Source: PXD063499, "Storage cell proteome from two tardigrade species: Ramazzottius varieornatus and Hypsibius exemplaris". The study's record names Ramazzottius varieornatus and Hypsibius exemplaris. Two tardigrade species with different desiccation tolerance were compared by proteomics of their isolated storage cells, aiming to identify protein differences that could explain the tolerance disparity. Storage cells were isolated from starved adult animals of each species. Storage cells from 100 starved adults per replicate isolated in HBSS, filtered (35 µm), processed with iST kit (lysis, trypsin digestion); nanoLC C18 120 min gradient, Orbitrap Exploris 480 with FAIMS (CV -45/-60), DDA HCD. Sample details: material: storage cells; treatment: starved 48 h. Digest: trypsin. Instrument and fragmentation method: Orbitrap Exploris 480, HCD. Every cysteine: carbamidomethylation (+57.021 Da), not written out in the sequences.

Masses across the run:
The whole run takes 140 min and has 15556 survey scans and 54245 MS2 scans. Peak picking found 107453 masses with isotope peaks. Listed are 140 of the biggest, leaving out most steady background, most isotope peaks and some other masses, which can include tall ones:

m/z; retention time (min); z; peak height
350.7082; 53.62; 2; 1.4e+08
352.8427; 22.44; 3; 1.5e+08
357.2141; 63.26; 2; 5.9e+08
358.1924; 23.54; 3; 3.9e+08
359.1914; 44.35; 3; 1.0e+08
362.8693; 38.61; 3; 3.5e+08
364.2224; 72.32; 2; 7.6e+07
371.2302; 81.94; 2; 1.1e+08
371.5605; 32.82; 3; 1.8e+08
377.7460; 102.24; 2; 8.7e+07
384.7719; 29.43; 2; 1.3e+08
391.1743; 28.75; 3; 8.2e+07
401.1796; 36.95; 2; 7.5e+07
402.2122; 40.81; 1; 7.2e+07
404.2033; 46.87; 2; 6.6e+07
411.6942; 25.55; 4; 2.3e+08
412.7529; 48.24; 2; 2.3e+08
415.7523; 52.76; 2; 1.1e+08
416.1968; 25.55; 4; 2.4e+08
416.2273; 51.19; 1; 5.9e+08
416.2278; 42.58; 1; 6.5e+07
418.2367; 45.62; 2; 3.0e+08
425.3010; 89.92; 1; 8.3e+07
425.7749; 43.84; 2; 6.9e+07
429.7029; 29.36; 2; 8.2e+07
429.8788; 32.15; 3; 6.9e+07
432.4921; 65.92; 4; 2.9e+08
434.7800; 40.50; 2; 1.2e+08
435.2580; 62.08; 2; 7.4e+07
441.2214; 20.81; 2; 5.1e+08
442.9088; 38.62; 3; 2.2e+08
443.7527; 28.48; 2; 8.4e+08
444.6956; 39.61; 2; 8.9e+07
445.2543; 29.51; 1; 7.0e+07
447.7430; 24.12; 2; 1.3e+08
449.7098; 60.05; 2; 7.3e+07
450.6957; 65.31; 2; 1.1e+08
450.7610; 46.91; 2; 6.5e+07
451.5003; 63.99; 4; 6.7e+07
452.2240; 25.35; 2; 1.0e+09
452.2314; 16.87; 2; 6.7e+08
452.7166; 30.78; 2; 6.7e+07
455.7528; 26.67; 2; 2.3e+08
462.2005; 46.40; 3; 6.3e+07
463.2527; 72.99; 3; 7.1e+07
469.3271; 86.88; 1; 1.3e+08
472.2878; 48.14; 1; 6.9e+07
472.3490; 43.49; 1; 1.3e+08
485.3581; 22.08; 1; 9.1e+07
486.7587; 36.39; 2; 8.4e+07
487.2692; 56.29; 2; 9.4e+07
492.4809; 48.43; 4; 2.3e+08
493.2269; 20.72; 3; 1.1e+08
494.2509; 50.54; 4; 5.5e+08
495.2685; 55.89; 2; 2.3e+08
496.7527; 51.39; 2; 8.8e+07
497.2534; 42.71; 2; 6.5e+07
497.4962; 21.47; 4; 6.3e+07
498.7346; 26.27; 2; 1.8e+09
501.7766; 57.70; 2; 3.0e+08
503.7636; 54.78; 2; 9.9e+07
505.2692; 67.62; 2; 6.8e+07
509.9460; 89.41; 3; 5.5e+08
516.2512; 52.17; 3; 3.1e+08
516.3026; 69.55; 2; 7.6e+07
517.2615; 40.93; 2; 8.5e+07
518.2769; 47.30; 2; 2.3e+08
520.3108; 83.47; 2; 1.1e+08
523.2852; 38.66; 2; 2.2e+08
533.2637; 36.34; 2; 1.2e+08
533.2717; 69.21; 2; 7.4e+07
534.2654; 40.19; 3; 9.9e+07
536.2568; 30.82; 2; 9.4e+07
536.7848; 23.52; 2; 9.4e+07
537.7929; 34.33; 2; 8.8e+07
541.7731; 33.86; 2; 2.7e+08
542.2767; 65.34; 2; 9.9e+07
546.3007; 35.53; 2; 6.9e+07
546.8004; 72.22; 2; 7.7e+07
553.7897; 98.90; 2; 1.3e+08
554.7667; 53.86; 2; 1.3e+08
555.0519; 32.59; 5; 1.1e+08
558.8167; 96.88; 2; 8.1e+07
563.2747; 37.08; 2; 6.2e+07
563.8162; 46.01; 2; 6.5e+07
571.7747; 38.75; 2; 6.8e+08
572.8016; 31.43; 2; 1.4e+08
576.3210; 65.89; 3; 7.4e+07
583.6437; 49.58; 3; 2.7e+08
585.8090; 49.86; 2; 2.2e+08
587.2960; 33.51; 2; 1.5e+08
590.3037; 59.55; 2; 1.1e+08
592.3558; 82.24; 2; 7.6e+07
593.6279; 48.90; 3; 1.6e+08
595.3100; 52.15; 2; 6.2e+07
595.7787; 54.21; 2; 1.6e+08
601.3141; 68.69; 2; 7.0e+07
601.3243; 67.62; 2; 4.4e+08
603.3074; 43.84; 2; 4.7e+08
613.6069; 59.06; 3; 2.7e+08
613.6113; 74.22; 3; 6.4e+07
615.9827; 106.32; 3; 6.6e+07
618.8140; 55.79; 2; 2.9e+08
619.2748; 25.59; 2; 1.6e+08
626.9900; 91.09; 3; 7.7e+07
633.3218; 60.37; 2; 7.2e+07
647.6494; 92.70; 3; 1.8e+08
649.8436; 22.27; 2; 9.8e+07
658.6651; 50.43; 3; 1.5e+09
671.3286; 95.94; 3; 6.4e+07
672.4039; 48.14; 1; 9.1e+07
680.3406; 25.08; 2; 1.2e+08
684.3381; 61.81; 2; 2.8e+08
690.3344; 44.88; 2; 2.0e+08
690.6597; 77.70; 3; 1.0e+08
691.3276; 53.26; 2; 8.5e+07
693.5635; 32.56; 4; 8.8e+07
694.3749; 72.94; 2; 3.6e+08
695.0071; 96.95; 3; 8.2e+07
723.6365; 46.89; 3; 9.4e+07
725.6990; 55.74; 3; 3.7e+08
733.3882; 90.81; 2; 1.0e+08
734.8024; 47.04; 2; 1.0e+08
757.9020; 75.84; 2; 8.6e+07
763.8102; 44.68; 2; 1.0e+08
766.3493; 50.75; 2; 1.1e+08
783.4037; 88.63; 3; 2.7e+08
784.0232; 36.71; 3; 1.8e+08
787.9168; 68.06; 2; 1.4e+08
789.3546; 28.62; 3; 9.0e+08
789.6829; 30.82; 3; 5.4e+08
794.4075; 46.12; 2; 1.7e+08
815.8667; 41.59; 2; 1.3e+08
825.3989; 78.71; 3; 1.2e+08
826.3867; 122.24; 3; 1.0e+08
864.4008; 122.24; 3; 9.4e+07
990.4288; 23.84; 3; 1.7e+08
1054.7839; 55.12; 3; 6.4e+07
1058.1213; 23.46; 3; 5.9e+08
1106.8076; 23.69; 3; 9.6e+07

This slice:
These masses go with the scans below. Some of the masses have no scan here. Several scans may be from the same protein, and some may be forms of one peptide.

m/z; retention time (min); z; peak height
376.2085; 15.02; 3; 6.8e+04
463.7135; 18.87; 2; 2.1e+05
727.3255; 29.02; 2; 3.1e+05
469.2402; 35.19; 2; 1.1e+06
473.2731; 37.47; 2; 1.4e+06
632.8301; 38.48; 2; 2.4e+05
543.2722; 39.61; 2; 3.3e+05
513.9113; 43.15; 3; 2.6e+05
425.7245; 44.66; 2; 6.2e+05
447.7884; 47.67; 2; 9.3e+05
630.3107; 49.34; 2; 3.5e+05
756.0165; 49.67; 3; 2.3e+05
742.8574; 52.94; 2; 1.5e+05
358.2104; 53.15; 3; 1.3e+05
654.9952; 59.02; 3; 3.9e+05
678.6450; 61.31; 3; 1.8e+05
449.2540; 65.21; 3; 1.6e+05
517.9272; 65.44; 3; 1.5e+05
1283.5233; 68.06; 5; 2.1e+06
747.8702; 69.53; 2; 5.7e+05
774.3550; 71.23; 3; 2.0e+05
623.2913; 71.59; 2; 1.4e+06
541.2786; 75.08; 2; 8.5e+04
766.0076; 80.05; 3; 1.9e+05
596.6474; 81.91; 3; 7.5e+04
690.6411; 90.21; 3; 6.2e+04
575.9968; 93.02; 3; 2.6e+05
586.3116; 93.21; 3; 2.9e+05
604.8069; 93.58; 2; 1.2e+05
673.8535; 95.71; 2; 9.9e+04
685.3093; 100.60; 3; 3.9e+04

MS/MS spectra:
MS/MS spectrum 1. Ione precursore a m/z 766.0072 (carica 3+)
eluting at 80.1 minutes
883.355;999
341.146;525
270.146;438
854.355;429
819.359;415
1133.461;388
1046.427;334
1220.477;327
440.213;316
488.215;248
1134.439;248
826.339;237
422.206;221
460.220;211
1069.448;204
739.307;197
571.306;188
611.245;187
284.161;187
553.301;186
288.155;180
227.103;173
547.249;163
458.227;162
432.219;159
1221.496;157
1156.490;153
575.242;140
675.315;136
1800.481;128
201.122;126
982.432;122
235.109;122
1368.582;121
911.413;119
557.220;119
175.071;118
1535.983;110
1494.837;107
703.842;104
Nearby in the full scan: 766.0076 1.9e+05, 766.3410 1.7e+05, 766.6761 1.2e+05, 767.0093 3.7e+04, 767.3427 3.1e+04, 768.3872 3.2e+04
Peak labels: 611.245 = y5 | 739.307 = y6 | 826.339 = y7 | 883.355 = y8 | 1046.427 = y9 | 1133.461 = y10 | 1220.477 = y11 | 854.355 = y15^2 | 175.071 = b2 | 288.155 = b3 | 432.219 = y4-CH4SO | 547.249 = y5-CH4SO | 819.359 = y8-CH4SO | 1156.490 = y11-CH4SO | 270.146 = b3-H2O | 458.227 = b5-H2O | 571.306 = b6-H2O | 201.122 = int SI | 227.103 = int PE | 235.109 = int FS | 341.146 = int PEN | 488.215 = int PENF
Candidates: {"SSISTLPENFSSYGSQDM[Oxidation]SSR": 0.99}
Protein: UBA domain-containing protein (RvY_13575-1, A0A1D1VND8)

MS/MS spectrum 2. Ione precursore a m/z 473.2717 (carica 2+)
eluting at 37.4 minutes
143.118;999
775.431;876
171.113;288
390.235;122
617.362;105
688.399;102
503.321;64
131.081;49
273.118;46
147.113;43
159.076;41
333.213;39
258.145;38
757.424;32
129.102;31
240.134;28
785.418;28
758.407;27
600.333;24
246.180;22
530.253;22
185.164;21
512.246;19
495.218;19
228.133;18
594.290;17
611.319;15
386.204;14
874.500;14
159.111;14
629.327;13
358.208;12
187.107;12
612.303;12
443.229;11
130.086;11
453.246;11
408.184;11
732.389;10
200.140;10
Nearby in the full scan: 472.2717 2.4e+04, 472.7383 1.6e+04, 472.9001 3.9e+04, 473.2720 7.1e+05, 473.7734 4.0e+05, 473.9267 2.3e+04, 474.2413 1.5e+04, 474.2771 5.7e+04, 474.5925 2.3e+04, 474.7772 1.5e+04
Peak labels: 147.113 = y1 | 246.180 = y2 | 333.213 = y3 | 390.235 = y4 | 503.321 = y5 | 617.362 = y6 | 688.399 = y7 | 775.431 = y8 | 874.500 = y9 | 171.113 = b2 | 258.145 = b3 | 443.229 = b5 | 129.102 = y1-H2O | 130.086 = y1-NH3 | 600.333 = y6-NH3 | 757.424 = y8-H2O | 758.407 = y8-NH3 | 240.134 = b3-H2O | 143.118 = a2 | 131.081 = int SA-CO | 159.076 = int SA | 159.111 = int VS-CO | 187.107 = int VS | 200.140 = int NL-CO | 228.133 = int NL | 273.118 = int SAN | 386.204 = int SANL
Candidates: {"AVSANLGSVK": 0.99}
Protein: Dolichyl-diphosphooligosaccharide--protein glycosyltransferase subunit 2 (RvY_13923-1, A0A1D1VWY4)

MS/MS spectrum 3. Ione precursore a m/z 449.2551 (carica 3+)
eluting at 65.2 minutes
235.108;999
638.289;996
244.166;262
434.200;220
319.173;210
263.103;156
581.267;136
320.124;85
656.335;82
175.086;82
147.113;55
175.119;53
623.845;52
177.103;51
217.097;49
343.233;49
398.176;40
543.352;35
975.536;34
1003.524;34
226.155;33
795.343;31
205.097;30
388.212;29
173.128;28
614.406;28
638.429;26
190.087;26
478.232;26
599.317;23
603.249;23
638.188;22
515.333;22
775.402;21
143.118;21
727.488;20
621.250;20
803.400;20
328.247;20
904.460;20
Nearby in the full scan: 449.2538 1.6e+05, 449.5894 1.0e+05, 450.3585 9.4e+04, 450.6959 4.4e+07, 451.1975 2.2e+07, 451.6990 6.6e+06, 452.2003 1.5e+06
Peak labels: 147.113 = y1 | 244.166 = y2 | 343.233 = y3 | 543.352 = y5 | 975.536 = y9 | 623.845 = y11^2 | 599.317 = b5 | 656.335 = b6 | 803.400 = b7 | 1003.524 = b9 | 226.155 = y2-H2O | 177.103 = b3-H2O^2
Candidates: {"VDRVEGFSIVPK": 0.99}
Protein: Phosphoacetylglucosamine mutase (RvY_04382-1, A0A1D1UX65)

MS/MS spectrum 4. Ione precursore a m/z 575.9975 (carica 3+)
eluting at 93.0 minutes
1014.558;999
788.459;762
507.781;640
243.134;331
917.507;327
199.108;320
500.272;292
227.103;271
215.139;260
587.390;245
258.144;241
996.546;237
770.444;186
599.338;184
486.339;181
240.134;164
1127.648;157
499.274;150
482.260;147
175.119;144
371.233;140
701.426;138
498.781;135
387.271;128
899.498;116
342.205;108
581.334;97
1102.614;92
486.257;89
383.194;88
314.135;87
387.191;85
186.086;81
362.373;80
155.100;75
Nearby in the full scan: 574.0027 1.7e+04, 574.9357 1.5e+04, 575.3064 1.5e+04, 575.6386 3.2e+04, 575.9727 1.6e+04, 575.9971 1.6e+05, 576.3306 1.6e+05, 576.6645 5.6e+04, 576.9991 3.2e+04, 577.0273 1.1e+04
Peak labels: 175.119 = y1 | 387.271 = y3 | 486.339 = y4 | 587.390 = y5 | 701.426 = y6 | 788.459 = y7 | 917.507 = y8 | 1014.558 = y9 | 507.781 = y9^2 | 1127.648 = y10 | 243.134 = b2 | 342.205 = b3 | 500.272 = b5 | 599.338 = b6 | 770.444 = y7-H2O | 899.498 = y8-H2O | 996.546 = y9-H2O | 498.781 = y9-H2O^2 | 499.274 = y9-NH3^2 | 482.260 = b5-H2O | 581.334 = b6-H2O | 215.139 = a2 | 199.108 = int PE-CO | 227.103 = int PE | 240.134 = int VSA-H2O | 258.144 = int VSA | 314.135 = int PES
Candidates: {"LEVSAVLPESNTVVLR": 0.99}
Protein: Uncharacterized protein (RvY_13315-1, A0A1D1VMF1)

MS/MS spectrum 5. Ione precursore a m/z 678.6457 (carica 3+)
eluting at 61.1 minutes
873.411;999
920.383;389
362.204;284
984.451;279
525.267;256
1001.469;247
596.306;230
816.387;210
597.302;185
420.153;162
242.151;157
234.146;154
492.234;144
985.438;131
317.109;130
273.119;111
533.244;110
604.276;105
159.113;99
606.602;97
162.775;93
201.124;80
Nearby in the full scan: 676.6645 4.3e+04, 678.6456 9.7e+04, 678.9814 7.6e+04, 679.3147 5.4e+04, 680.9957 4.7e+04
Peak labels: 234.146 = y2 | 362.204 = y4 | 525.267 = y5 | 596.306 = y6 | 816.387 = y8 | 873.411 = y9 | 1001.469 = y10 | 273.119 = b3 | 420.153 = b4 | 533.244 = b5 | 604.276 = b6 | 920.383 = b10 | 984.451 = y10-NH3 | 492.234 = y10-H2O^2 | 597.302 = b7-CH4SO | 242.151 = int LQ | 317.109 = int GGSD
Candidates: {"SQGM[Oxidation]LAGGSDLQGGYAYGASK": 0.99}
Protein: UBA domain-containing protein (RvY_13575-1, A0A1D1VND8)

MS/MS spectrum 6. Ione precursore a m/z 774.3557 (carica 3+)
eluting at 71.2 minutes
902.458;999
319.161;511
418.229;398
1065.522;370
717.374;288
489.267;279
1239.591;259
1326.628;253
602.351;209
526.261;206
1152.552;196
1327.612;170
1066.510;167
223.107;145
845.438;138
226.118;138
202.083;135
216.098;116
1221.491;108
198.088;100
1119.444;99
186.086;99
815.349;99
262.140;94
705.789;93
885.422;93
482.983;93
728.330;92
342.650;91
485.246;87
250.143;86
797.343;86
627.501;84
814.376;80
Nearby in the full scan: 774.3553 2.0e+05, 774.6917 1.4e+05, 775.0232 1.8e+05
Peak labels: 262.140 = y2 | 319.161 = y3 | 418.229 = y4 | 489.267 = y5 | 602.351 = y6 | 717.374 = y7 | 845.438 = y8 | 902.458 = y9 | 1065.522 = y10 | 1152.552 = y11 | 1239.591 = y12 | 1326.628 = y13 | 526.261 = b6-H2O | 814.376 = b9-H2O | 815.349 = b9-NH3 | 186.086 = int GQ | 198.088 = int TN-H2O | 202.083 = int SN | 216.098 = int TN
Candidates: {"GTNTGLSNSYSSSYGQDLAVGDK": 0.99}
Protein: UBA domain-containing protein (RvY_13575-1, A0A1D1VND8)

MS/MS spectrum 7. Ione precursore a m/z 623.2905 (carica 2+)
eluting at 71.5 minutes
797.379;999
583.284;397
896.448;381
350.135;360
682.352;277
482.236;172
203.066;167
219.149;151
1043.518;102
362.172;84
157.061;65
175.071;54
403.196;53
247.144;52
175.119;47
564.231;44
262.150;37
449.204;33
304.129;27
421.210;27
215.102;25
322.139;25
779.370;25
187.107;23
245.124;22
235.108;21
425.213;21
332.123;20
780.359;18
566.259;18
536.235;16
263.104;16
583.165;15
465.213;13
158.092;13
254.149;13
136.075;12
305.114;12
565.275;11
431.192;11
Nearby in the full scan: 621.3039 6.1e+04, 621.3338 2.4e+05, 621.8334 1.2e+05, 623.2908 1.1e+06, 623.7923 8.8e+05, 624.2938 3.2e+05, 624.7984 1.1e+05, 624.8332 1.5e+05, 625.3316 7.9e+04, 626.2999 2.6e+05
Peak labels: 175.119 = y1 | 262.150 = y2 | 425.213 = y3 | 482.236 = y4 | 583.284 = y5 | 682.352 = y6 | 797.379 = y7 | 896.448 = y8 | 1043.518 = y9 | 203.066 = b2 | 350.135 = b3 | 449.204 = b4 | 564.231 = b5 | 158.092 = y1-NH3 | 245.124 = y2-NH3 | 465.213 = y4-NH3 | 565.275 = y5-H2O | 566.259 = y5-NH3 | 779.370 = y7-H2O | 780.359 = y7-NH3 | 332.123 = b3-H2O | 431.192 = b4-H2O | 175.071 = a2 | 322.139 = a3 | 421.210 = a4 | 536.235 = a5 | 187.107 = int VD-CO | 215.102 = int VD | 219.149 = int FV-CO | 235.108 = int DF-CO | 247.144 = int FV | 263.104 = int DF | 362.172 = int DFV | 136.075 = imm Y
Candidates: {"SDFVDVTGYSR": 0.99}
Protein: Dolichyl-diphosphooligosaccharide-protein glycosyltransferase subunit TMEM258 (RvY_15677-1, A0A1D1VWX6)

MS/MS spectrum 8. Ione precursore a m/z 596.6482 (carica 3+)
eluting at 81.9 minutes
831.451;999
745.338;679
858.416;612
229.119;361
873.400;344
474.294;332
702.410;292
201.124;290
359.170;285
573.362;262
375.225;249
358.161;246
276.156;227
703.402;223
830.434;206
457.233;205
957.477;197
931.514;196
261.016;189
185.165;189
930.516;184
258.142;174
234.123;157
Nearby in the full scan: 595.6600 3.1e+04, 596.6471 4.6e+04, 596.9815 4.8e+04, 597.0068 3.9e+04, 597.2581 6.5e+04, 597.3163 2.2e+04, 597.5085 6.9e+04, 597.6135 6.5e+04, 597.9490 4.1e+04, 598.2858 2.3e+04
Peak labels: 276.156 = y2 | 375.225 = y3 | 474.294 = y4 | 573.362 = y5 | 702.410 = y6 | 831.451 = y7 | 930.516 = y8 | 745.338 = b7 | 858.416 = b8 | 258.142 = y2-H2O | 201.124 = int DL-CO | 229.119 = int DL | 358.161 = int VEE | 457.233 = int VEEV | 931.514 = y8+i
Candidates: {"TDDKGDLLVEEVVVEK": 0.99}
Protein: Phosphoacetylglucosamine mutase (RvY_04382-1, A0A1D1UX65)

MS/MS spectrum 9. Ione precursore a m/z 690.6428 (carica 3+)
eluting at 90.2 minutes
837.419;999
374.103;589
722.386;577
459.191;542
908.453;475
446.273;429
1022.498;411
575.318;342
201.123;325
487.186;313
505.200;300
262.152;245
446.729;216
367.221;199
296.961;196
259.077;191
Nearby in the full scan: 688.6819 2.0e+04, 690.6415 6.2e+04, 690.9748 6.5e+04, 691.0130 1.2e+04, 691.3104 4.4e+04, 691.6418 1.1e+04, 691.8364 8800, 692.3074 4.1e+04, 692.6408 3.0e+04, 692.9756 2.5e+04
Peak labels: 262.152 = y2 | 446.273 = y4 | 575.318 = y5 | 722.386 = y6 | 837.419 = y7 | 908.453 = y8 | 1022.498 = y9 | 505.200 = b4 | 259.077 = b2-H2O | 374.103 = b3-H2O | 487.186 = b4-H2O | 201.123 = int LS
Candidates: {"EM[Oxidation]DILDNSNNADFEALSR": 0.90}
Protein: Uncharacterized protein (RvY_13315-1, A0A1D1VMF1)

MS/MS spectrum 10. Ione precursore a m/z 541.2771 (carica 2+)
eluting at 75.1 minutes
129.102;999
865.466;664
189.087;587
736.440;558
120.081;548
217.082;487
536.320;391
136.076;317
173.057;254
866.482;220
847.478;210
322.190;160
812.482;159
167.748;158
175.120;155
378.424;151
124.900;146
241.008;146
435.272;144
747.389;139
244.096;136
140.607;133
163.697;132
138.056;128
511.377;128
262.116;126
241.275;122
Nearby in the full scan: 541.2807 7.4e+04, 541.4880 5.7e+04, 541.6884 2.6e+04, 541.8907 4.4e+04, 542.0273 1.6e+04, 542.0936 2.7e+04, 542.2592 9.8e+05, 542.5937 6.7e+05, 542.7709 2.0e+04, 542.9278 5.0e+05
Peak labels: 175.120 = y1 | 322.190 = y2 | 435.272 = y3 | 536.320 = y4 | 736.440 = y6 | 865.466 = y7 | 217.082 = b2 | 847.478 = y7-H2O | 189.087 = a2 | 120.081 = imm F
Candidates: {"SEESLTLFR": 0.85}
Protein: Uncharacterized protein (RvY_08543-1, A0A1D1V6A8)

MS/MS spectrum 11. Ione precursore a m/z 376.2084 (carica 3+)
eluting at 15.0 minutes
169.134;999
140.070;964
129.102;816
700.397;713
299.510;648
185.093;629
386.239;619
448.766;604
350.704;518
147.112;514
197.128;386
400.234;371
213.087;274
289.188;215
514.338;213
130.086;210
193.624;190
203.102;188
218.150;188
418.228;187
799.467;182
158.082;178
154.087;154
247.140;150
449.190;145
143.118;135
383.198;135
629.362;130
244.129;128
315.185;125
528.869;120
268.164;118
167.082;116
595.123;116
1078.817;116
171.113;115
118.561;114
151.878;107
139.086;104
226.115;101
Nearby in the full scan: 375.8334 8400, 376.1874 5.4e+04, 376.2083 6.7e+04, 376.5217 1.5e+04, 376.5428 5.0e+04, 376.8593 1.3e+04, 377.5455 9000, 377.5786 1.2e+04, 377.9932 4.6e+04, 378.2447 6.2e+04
Peak labels: 147.112 = y1 | 218.150 = y2 | 289.188 = y3 | 386.239 = y4 | 193.624 = y4^2 | 514.338 = y5 | 629.362 = y6 | 315.185 = y6^2 | 700.397 = y7 | 350.704 = y7^2 | 799.467 = y8 | 400.234 = y8^2 | 448.766 = y9^2 | 299.510 = y9^3 | 129.102 = y1-H2O | 130.086 = y1-NH3 | 213.087 = b2-H2O | 203.102 = a2 | 143.118 = int VA-CO | 169.134 = int PV-CO | 171.113 = int VA | 197.128 = int PV | 244.129 = int DK | 268.164 = int PVA
Candidates: {"ETPVADKPAAK": 0.99}
Protein: Dolichyl-diphosphooligosaccharide--protein glycosyltransferase subunit 2 (RvY_13923-1, A0A1D1VWY4)

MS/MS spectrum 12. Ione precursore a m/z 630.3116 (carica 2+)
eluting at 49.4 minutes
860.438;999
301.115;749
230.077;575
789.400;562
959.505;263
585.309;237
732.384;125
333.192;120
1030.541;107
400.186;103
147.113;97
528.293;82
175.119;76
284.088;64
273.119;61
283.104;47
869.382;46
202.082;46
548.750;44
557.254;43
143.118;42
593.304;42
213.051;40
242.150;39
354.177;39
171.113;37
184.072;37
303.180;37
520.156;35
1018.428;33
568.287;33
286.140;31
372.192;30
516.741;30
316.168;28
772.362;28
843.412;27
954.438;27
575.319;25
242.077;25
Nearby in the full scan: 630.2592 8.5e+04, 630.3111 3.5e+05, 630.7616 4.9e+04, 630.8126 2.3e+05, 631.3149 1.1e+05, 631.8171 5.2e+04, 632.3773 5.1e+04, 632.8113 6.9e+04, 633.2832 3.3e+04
Peak labels: 175.119 = y1 | 303.180 = y2 | 528.293 = y4 | 585.309 = y5 | 732.384 = y6 | 789.400 = y7 | 860.438 = y8 | 959.505 = y9 | 1030.541 = y10 | 230.077 = b2 | 301.115 = b3 | 400.186 = b4 | 568.287 = y5-NH3 | 772.362 = y7-NH3 | 843.412 = y8-NH3 | 213.051 = b2-NH3 | 283.104 = b3-H2O | 284.088 = b3-NH3 | 202.082 = a2 | 273.119 = a3 | 143.118 = int AV-CO | 171.113 = int AV | 242.150 = int AVA | 286.140 = int DAV | 354.177 = int PQQ
Candidates: {"NDAVAGFGPQQR": 0.99}
Protein: UBA domain-containing protein (RvY_13575-1, A0A1D1VND8)

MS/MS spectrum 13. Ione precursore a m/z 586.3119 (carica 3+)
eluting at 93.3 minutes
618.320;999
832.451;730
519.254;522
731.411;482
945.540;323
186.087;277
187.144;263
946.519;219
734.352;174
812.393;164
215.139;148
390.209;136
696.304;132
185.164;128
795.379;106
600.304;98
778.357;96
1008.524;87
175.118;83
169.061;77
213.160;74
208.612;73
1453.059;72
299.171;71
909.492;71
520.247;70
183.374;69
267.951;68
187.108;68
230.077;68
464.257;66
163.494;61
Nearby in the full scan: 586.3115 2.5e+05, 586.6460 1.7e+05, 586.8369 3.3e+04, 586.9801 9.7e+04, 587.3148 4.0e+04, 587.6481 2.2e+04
Peak labels: 175.118 = y1 | 390.209 = y3 | 519.254 = y4 | 618.320 = y5 | 731.411 = y6 | 832.451 = y7 | 945.540 = y8 | 186.087 = b2 | 299.171 = b3 | 812.393 = b9 | 600.304 = y5-H2O | 169.061 = b2-NH3 | 696.304 = b8-NH3 | 1008.524 = b11-H2O | 185.164 = int VI-CO | 187.144 = int IT-CO | 213.160 = int VI | 215.139 = int IT | 230.077 = int ND
Candidates: {"ANLNDGAGVITLVEQSR": 0.99}
Protein: Uncharacterized protein (RvY_13315-1, A0A1D1VMF1)

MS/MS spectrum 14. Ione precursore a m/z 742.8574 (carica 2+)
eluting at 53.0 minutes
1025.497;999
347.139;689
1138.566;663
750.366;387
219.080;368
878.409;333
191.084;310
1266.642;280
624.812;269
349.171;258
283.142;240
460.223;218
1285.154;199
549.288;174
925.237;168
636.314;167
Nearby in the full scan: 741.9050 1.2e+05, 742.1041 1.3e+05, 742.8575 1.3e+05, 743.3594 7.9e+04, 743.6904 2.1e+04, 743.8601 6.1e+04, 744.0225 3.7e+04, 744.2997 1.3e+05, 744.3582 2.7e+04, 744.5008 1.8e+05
Peak labels: 349.171 = y3 | 549.288 = y5 | 636.314 = y6 | 750.366 = y7 | 878.409 = y8 | 1025.497 = y9 | 1138.566 = y10 | 1266.642 = y11 | 219.080 = b2 | 347.139 = b3 | 460.223 = b4 | 624.812 = y11-H2O^2 | 283.142 = b3-CH4SO | 191.084 = a2
Candidates: {"M[Oxidation]AQLFQNSTVSDK": 0.99}
Protein: UBA domain-containing protein (RvY_13575-1, A0A1D1VND8)

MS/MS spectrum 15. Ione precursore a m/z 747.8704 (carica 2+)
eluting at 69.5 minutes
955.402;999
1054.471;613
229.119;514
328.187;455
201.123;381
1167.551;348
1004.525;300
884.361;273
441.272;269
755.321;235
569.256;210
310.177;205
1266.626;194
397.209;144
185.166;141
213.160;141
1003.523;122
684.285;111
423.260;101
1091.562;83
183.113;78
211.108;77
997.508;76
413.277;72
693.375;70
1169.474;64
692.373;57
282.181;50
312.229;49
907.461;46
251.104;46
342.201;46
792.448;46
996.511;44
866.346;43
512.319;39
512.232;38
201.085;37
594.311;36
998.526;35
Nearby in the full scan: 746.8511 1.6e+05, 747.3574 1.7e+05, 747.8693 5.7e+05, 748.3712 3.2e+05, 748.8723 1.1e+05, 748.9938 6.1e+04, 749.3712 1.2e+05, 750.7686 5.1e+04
Peak labels: 310.177 = y2 | 397.209 = y3 | 512.232 = y4 | 569.256 = y5 | 684.285 = y6 | 755.321 = y7 | 884.361 = y8 | 955.402 = y9 | 1054.471 = y10 | 1167.551 = y11 | 1266.626 = y12 | 229.119 = b2 | 328.187 = b3 | 441.272 = b4 | 866.346 = y8-H2O | 211.108 = b2-H2O | 423.260 = b4-H2O | 201.123 = a2 | 413.277 = a4 | 185.166 = int VL-CO | 201.085 = int AE | 213.160 = int VL | 251.104 = int SY | 312.229 = int VVL
Candidates: {"EVVLVAEADGDSYK": 0.99}
Protein: Dolichyl-diphosphooligosaccharide--protein glycosyltransferase subunit 2 (RvY_13923-1, A0A1D1VWY4)

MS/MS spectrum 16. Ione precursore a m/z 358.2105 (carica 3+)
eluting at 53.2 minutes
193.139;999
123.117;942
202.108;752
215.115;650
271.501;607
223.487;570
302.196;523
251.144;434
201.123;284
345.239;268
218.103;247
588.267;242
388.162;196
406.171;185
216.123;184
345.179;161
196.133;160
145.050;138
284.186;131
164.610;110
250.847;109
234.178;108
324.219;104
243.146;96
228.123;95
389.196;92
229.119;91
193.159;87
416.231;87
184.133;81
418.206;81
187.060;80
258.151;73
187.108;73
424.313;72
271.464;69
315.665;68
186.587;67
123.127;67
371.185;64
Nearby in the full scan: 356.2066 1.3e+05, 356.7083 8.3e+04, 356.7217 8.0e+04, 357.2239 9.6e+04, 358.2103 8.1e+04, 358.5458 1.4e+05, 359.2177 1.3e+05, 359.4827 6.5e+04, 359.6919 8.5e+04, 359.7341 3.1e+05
Peak labels: no ion series assigned
Candidates: unassigned

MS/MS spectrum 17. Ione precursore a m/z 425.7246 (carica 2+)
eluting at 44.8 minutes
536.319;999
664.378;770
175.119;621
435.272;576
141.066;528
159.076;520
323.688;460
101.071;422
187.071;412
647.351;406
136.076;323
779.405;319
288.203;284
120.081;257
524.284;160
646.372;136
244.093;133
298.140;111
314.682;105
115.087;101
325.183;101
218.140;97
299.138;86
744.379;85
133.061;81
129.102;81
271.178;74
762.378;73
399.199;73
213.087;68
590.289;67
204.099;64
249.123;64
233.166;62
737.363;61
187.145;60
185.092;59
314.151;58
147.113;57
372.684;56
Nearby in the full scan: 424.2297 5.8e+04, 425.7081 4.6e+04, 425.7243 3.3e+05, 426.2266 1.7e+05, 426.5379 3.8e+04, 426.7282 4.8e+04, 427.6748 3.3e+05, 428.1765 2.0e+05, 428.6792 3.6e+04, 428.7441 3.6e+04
Peak labels: 175.119 = y1 | 288.203 = y2 | 435.272 = y3 | 536.319 = y4 | 664.378 = y5 | 779.405 = y6 | 187.071 = b2 | 271.178 = y2-NH3 | 646.372 = y5-H2O | 647.351 = y5-NH3 | 323.688 = y5-H2O^2 | 762.378 = y6-NH3 | 159.076 = a2 | 244.093 = int DQ | 249.123 = int TF | 101.071 = imm Q | 120.081 = imm F
Candidates: {"ADQTFLR": 0.99}
Protein: Dolichyl-diphosphooligosaccharide--protein glycosyltransferase subunit 2 (RvY_13923-1, A0A1D1VWY4)

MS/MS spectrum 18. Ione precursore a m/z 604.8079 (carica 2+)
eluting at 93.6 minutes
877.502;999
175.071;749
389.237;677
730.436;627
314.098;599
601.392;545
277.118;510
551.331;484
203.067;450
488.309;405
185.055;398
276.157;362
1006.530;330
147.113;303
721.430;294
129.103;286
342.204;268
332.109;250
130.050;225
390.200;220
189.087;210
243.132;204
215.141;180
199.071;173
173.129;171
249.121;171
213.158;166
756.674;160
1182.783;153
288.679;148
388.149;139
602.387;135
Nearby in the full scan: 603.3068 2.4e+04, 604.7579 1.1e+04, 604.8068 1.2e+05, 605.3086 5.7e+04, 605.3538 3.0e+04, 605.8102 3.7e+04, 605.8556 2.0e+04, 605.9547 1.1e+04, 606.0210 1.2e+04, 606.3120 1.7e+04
Peak labels: 147.113 = y1 | 276.157 = y2 | 389.237 = y3 | 488.309 = y4 | 601.392 = y5 | 730.436 = y6 | 877.502 = y7 | 203.067 = b2 | 332.109 = b3 | 129.103 = y1-H2O | 185.055 = b2-H2O | 314.098 = b3-H2O | 175.071 = a2 | 213.158 = int LV | 277.118 = int EF | 342.204 = int ELV | 390.200 = int FEL
Candidates: {"DSEFELVLEK": 0.99}
Protein: Phosphatidate cytidylyltransferase (RvY_11592-1, A0A1D1VGN8)

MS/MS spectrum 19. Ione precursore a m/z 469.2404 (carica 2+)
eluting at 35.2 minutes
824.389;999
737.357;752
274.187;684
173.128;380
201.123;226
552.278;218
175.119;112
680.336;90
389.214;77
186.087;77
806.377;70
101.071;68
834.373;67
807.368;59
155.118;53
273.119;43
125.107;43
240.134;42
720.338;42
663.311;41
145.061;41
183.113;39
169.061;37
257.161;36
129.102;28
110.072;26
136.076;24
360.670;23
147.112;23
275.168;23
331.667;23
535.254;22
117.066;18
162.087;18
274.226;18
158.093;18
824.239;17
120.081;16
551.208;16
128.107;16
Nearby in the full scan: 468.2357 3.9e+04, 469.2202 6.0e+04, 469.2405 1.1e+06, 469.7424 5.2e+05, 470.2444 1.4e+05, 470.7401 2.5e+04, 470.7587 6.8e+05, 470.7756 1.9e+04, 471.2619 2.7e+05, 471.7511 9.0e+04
Peak labels: 175.119 = y1 | 274.187 = y2 | 389.214 = y3 | 552.278 = y4 | 680.336 = y5 | 737.357 = y6 | 824.389 = y7 | 201.123 = b2 | 158.093 = y1-NH3 | 257.161 = y2-NH3 | 535.254 = y4-NH3 | 663.311 = y5-NH3 | 331.667 = y5-H2O^2 | 720.338 = y6-NH3 | 360.670 = y6-NH3^2 | 806.377 = y7-H2O | 807.368 = y7-NH3 | 183.113 = b2-H2O | 240.134 = b3-H2O | 173.128 = a2 | 117.066 = int SG-CO | 145.061 = int SG | 186.087 = int GQ | 273.119 = int SGQ | 101.071 = imm Q | 136.076 = imm Y
Candidates: {"LSGQYDVR": 0.99}
Protein: Dolichyl-diphosphooligosaccharide--protein glycosyltransferase subunit 2 (RvY_13923-1, A0A1D1VWY4)

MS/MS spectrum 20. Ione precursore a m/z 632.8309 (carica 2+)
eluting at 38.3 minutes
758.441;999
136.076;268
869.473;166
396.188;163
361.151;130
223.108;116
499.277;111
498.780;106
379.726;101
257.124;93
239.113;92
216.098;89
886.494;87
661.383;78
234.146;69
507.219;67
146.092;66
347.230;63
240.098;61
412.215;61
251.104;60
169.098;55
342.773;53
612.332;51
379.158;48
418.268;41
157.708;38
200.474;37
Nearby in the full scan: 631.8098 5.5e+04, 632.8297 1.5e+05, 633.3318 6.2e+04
Peak labels: 234.146 = y2 | 347.230 = y3 | 418.268 = y4 | 661.383 = y7 | 758.441 = y8 | 379.726 = y8^2 | 886.494 = y9 | 251.104 = b2 | 379.158 = b3 | 507.219 = b4 | 869.473 = y9-NH3 | 498.780 = y10-H2O^2 | 499.277 = y10-NH3^2 | 361.151 = b3-H2O | 223.108 = a2 | 169.098 = int PA | 216.098 = int SQ | 257.124 = int QQ | 136.076 = imm Y
Candidates: {"YSQQPAATALSK": 0.99}
Protein: UBA domain-containing protein (RvY_13575-1, A0A1D1VND8)

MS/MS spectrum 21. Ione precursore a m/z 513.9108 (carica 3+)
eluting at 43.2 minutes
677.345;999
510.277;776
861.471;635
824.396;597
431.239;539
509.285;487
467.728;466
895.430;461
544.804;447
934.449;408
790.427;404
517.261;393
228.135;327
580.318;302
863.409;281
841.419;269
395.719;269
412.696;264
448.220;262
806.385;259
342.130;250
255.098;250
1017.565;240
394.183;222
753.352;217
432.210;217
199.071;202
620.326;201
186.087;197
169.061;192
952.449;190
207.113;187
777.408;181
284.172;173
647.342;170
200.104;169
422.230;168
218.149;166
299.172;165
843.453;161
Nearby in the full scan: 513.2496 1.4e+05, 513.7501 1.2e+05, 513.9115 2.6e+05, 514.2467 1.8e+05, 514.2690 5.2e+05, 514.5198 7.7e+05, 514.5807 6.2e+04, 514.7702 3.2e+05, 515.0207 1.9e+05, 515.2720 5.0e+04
Peak labels: 207.113 = y3^2 | 510.277 = y4 | 647.342 = y5 | 863.409 = y7 | 432.210 = y7^2 | 934.449 = y8 | 467.728 = y8^2 | 517.261 = y9^2 | 255.098 = b2-H2O | 342.130 = b3-H2O
Candidates: {"[Acetyl]-TESFVASEHPHTR": 0.99}
Protein: Galactose-1-phosphate uridylyltransferase (RvY_01212-1, A0A1D1UMN7)

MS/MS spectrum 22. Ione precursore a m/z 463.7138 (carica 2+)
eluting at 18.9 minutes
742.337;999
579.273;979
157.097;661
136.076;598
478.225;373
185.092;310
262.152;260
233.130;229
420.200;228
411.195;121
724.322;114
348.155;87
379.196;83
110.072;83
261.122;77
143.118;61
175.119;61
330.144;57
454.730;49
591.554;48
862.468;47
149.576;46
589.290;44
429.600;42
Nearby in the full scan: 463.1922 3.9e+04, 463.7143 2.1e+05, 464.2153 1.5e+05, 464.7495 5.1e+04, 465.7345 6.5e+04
Peak labels: 175.119 = y1 | 262.152 = y2 | 478.225 = y4 | 579.273 = y5 | 742.337 = y6 | 420.200 = y7^2 | 185.092 = b2 | 348.155 = b3 | 724.322 = y6-H2O | 411.195 = y7-H2O^2 | 330.144 = b3-H2O | 157.097 = a2 | 233.130 = int PY-CO | 261.122 = int PY | 136.076 = imm Y
Candidates: {"SPYTSESR": 0.99}
Protein: UBA domain-containing protein (RvY_13575-1, A0A1D1VND8)

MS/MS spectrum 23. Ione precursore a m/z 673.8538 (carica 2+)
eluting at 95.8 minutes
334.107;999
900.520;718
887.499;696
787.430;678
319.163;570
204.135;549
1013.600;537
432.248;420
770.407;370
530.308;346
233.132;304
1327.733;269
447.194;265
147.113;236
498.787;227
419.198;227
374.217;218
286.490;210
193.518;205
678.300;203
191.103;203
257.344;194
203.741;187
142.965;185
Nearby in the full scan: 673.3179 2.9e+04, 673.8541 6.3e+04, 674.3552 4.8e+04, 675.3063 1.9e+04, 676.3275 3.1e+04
Peak labels: 147.113 = y1 | 204.135 = y2 | 319.163 = y3 | 432.248 = y4 | 787.430 = y7 | 900.520 = y8 | 1013.600 = y9 | 334.107 = b3 | 447.194 = b4 | 770.407 = y7-NH3 | 498.787 = y9-NH3^2 | 419.198 = a4
Candidates: {"ADM[Oxidation]LIQNILDGK": 0.99}
Protein: Phosphoacetylglucosamine mutase (RvY_04382-1, A0A1D1UX65)

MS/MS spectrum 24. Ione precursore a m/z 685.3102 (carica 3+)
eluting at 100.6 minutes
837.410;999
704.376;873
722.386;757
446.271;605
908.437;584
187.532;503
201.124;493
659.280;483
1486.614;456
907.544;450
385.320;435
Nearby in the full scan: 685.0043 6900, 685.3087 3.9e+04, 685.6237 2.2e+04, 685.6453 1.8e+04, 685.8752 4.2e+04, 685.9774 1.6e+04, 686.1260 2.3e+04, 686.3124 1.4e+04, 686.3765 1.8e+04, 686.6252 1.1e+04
Against scan 9, the neutral mass is about 16.00 Da lighter. Recurring here: scan 9's y4, y6, y7 and y8.
Peak labels: 446.271 = y4 | 722.386 = y6 | 837.410 = y7 | 908.437 = y8 | 704.376 = y6-H2O | 201.124 = int LS
Candidates: {"EMDILDNSNNADFEALSR": 0.60}
Protein: Uncharacterized protein (RvY_13315-1, A0A1D1VMF1), if the peptide is right

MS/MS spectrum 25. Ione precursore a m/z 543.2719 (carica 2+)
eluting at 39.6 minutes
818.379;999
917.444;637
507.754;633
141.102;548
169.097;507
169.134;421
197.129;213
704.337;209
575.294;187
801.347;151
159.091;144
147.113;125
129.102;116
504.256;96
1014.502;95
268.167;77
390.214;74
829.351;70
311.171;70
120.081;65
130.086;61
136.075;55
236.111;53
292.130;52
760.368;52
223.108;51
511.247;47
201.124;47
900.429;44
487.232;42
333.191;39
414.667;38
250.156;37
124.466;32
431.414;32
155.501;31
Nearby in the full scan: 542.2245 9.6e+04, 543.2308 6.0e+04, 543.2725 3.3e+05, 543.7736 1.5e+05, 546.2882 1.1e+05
Peak labels: 147.113 = y1 | 333.191 = y2 | 390.214 = y3 | 504.256 = y4 | 575.294 = y5 | 704.337 = y6 | 818.379 = y7 | 917.444 = y8 | 1014.502 = y9 | 507.754 = y9^2 | 169.097 = b2 | 268.167 = b3 | 511.247 = b5 | 129.102 = y1-H2O | 130.086 = y1-NH3 | 487.232 = y4-NH3 | 801.347 = y7-NH3 | 900.429 = y8-NH3 | 250.156 = b3-H2O | 141.102 = a2 | 169.134 = int PV-CO | 197.129 = int PV | 311.171 = int PVN | 159.091 = imm W
Candidates: {"APVNEANGWK": 0.99}
Protein: UBA domain-containing protein (RvY_13575-1, A0A1D1VND8)

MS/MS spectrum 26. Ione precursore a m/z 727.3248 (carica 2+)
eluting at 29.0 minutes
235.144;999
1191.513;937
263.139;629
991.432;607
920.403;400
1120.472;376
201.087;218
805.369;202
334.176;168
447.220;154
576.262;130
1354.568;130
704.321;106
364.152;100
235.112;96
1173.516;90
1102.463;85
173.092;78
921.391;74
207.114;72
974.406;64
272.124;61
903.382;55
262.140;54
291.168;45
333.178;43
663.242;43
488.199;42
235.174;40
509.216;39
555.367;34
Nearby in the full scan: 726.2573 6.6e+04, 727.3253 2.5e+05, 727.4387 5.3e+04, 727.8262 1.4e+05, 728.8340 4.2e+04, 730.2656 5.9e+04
Peak labels: 262.140 = y2 | 333.178 = y3 | 447.220 = y4 | 576.262 = y5 | 704.321 = y6 | 805.369 = y7 | 920.403 = y8 | 991.432 = y9 | 1120.472 = y10 | 1191.513 = y11 | 1354.568 = y12 | 263.139 = b2 | 334.176 = b3 | 974.406 = y9-NH3 | 1102.463 = y10-H2O | 235.144 = a2 | 173.092 = int AE-CO | 201.087 = int AE | 272.124 = int AEA | 364.152 = int YAE
Candidates: {"VYAEADTQENADK": 0.99}
Protein: Phosphoacetylglucosamine mutase (RvY_04382-1, A0A1D1UX65)

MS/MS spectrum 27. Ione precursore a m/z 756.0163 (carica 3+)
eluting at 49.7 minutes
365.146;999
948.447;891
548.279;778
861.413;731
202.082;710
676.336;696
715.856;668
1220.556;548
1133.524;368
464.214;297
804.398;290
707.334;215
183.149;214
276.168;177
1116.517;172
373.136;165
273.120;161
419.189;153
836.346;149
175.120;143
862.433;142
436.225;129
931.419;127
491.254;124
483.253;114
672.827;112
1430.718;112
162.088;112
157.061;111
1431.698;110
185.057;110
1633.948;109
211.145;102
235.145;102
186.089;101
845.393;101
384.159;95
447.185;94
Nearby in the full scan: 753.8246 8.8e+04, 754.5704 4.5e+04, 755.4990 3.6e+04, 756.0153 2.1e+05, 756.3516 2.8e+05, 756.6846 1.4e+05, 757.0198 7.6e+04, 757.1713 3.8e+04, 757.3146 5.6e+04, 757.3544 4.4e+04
Peak labels: 175.120 = y1 | 276.168 = y2 | 491.254 = y4 | 548.279 = y5 | 676.336 = y6 | 804.398 = y7 | 861.413 = y8 | 948.447 = y9 | 1220.556 = y12 | 1430.718 = y14 | 715.856 = y14^2 | 202.082 = b2 | 365.146 = b3 | 464.214 = b4 | 836.346 = b7 | 1133.524 = b10 | 931.419 = y9-NH3 | 1116.517 = y11-NH3 | 707.334 = y14-NH3^2 | 185.057 = b2-NH3 | 447.185 = b4-NH3 | 183.149 = int PL-CO | 186.089 = int GQ | 211.145 = int PL | 273.120 = int SGQ | 373.136 = int QDE | 483.253 = int PLSGQ
Candidates: {"SNYVQDEPLSGQSGQQGSQTR": 0.99}
Protein: UBA domain-containing protein (RvY_13575-1, A0A1D1VND8)

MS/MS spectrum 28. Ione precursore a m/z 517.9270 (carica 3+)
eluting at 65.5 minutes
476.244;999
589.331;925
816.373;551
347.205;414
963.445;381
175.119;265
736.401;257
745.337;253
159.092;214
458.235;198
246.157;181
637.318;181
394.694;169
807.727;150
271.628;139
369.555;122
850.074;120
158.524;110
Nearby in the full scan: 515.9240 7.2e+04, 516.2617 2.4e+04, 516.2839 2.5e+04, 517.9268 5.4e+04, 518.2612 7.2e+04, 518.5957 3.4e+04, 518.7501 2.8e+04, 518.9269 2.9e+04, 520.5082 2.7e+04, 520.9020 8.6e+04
Peak labels: 175.119 = y1 | 246.157 = y2 | 347.205 = y3 | 476.244 = y4 | 589.331 = y5 | 736.401 = y6 | 745.337 = b7 | 816.373 = b8 | 963.445 = b9 | 458.235 = y4-H2O
Candidates: {"TGDKVEDAFLETAR": 0.99}
Protein: Ras-related protein Rab-14 (RvY_15849-1, A0A1D1W466)

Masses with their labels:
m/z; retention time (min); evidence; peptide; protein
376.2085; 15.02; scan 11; ETPVADKPAAK; Dolichyl-diphosphooligosaccharide--protein glycosyltransferase subunit 2 (A0A1D1VWY4)
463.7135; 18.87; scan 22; SPYTSESR; UBA domain-containing protein (A0A1D1VND8)
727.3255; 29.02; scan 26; VYAEADTQENADK; Phosphoacetylglucosamine mutase (A0A1D1UX65)
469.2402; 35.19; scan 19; LSGQYDVR; Dolichyl-diphosphooligosaccharide--protein glycosyltransferase subunit 2 (A0A1D1VWY4)
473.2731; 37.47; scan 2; AVSANLGSVK; Dolichyl-diphosphooligosaccharide--protein glycosyltransferase subunit 2 (A0A1D1VWY4)
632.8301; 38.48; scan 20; YSQQPAATALSK; UBA domain-containing protein (A0A1D1VND8)
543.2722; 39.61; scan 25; APVNEANGWK; UBA domain-containing protein (A0A1D1VND8)
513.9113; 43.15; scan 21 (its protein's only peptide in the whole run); [Acetyl]-TESFVASEHPHTR; Galactose-1-phosphate uridylyltransferase (A0A1D1UMN7) (rests on one peptide)
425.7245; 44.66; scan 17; ADQTFLR; Dolichyl-diphosphooligosaccharide--protein glycosyltransferase subunit 2 (A0A1D1VWY4)
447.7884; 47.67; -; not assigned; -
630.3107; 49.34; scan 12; NDAVAGFGPQQR; UBA domain-containing protein (A0A1D1VND8)
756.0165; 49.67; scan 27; SNYVQDEPLSGQSGQQGSQTR; UBA domain-containing protein (A0A1D1VND8)
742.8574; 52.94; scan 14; M[Oxidation]AQLFQNSTVSDK; UBA domain-containing protein (A0A1D1VND8)
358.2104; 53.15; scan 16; not assigned; -
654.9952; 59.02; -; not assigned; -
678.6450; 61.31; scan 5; SQGM[Oxidation]LAGGSDLQGGYAYGASK; UBA domain-containing protein (A0A1D1VND8)
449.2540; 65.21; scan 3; VDRVEGFSIVPK; Phosphoacetylglucosamine mutase (A0A1D1UX65)
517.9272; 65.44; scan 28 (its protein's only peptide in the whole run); TGDKVEDAFLETAR; Ras-related protein Rab-14 (A0A1D1W466) (rests on one peptide)
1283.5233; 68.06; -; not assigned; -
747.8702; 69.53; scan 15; EVVLVAEADGDSYK; Dolichyl-diphosphooligosaccharide--protein glycosyltransferase subunit 2 (A0A1D1VWY4)
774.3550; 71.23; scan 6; GTNTGLSNSYSSSYGQDLAVGDK; UBA domain-containing protein (A0A1D1VND8)
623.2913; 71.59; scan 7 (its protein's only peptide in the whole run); SDFVDVTGYSR; Dolichyl-diphosphooligosaccharide-protein glycosyltransferase subunit TMEM258 (A0A1D1VWX6) (rests on one peptide)
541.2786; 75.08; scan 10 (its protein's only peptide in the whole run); SEESLTLFR; Uncharacterized protein (A0A1D1V6A8) (rests on one peptide)
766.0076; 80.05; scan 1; SSISTLPENFSSYGSQDM[Oxidation]SSR; UBA domain-containing protein (A0A1D1VND8)
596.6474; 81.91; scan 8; TDDKGDLLVEEVVVEK; Phosphoacetylglucosamine mutase (A0A1D1UX65)
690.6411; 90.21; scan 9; EM[Oxidation]DILDNSNNADFEALSR; Uncharacterized protein (A0A1D1VMF1)
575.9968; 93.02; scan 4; LEVSAVLPESNTVVLR; Uncharacterized protein (A0A1D1VMF1)
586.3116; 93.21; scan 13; ANLNDGAGVITLVEQSR; Uncharacterized protein (A0A1D1VMF1)
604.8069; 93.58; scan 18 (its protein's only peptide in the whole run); DSEFELVLEK; Phosphatidate cytidylyltransferase (A0A1D1VGN8) (rests on one peptide)
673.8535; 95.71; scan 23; ADM[Oxidation]LIQNILDGK; Phosphoacetylglucosamine mutase (A0A1D1UX65)
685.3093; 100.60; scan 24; EMDILDNSNNADFEALSR (uncertain); Uncharacterized protein (A0A1D1VMF1), if the peptide is right

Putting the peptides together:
- Scans 1, 5, 6, 12, 14, 20, 22, 25 and 27: 9 peptides of UBA domain-containing protein (RvY_13575-1, A0A1D1VND8). These scans cover residues 63-75, 167-187, 311-320, 432-439, 568-579, 585-596, 621-641, 876-898 and 921-941 of its 1016 residues.
- Scans 2, 11, 15, 17 and 19: 5 peptides of Dolichyl-diphosphooligosaccharide--protein glycosyltransferase subunit 2 (RvY_13923-1, A0A1D1VWY4). These scans cover residues 30-40, 108-114, 122-135, 150-157 and 168-177 of its 309 residues.
- Scans 3, 8, 23 and 26: 4 peptides of Phosphoacetylglucosamine mutase (RvY_04382-1, A0A1D1UX65). These scans cover residues 407-418, 451-466, 498-509 and 693-705 of its 730 residues.
- Scans 4, 9 and 13: 3 peptides of Uncharacterized protein (RvY_13315-1, A0A1D1VMF1). These scans cover residues 37-52, 90-107 and 176-192 of its 328 residues. Scan 24 may belong here too.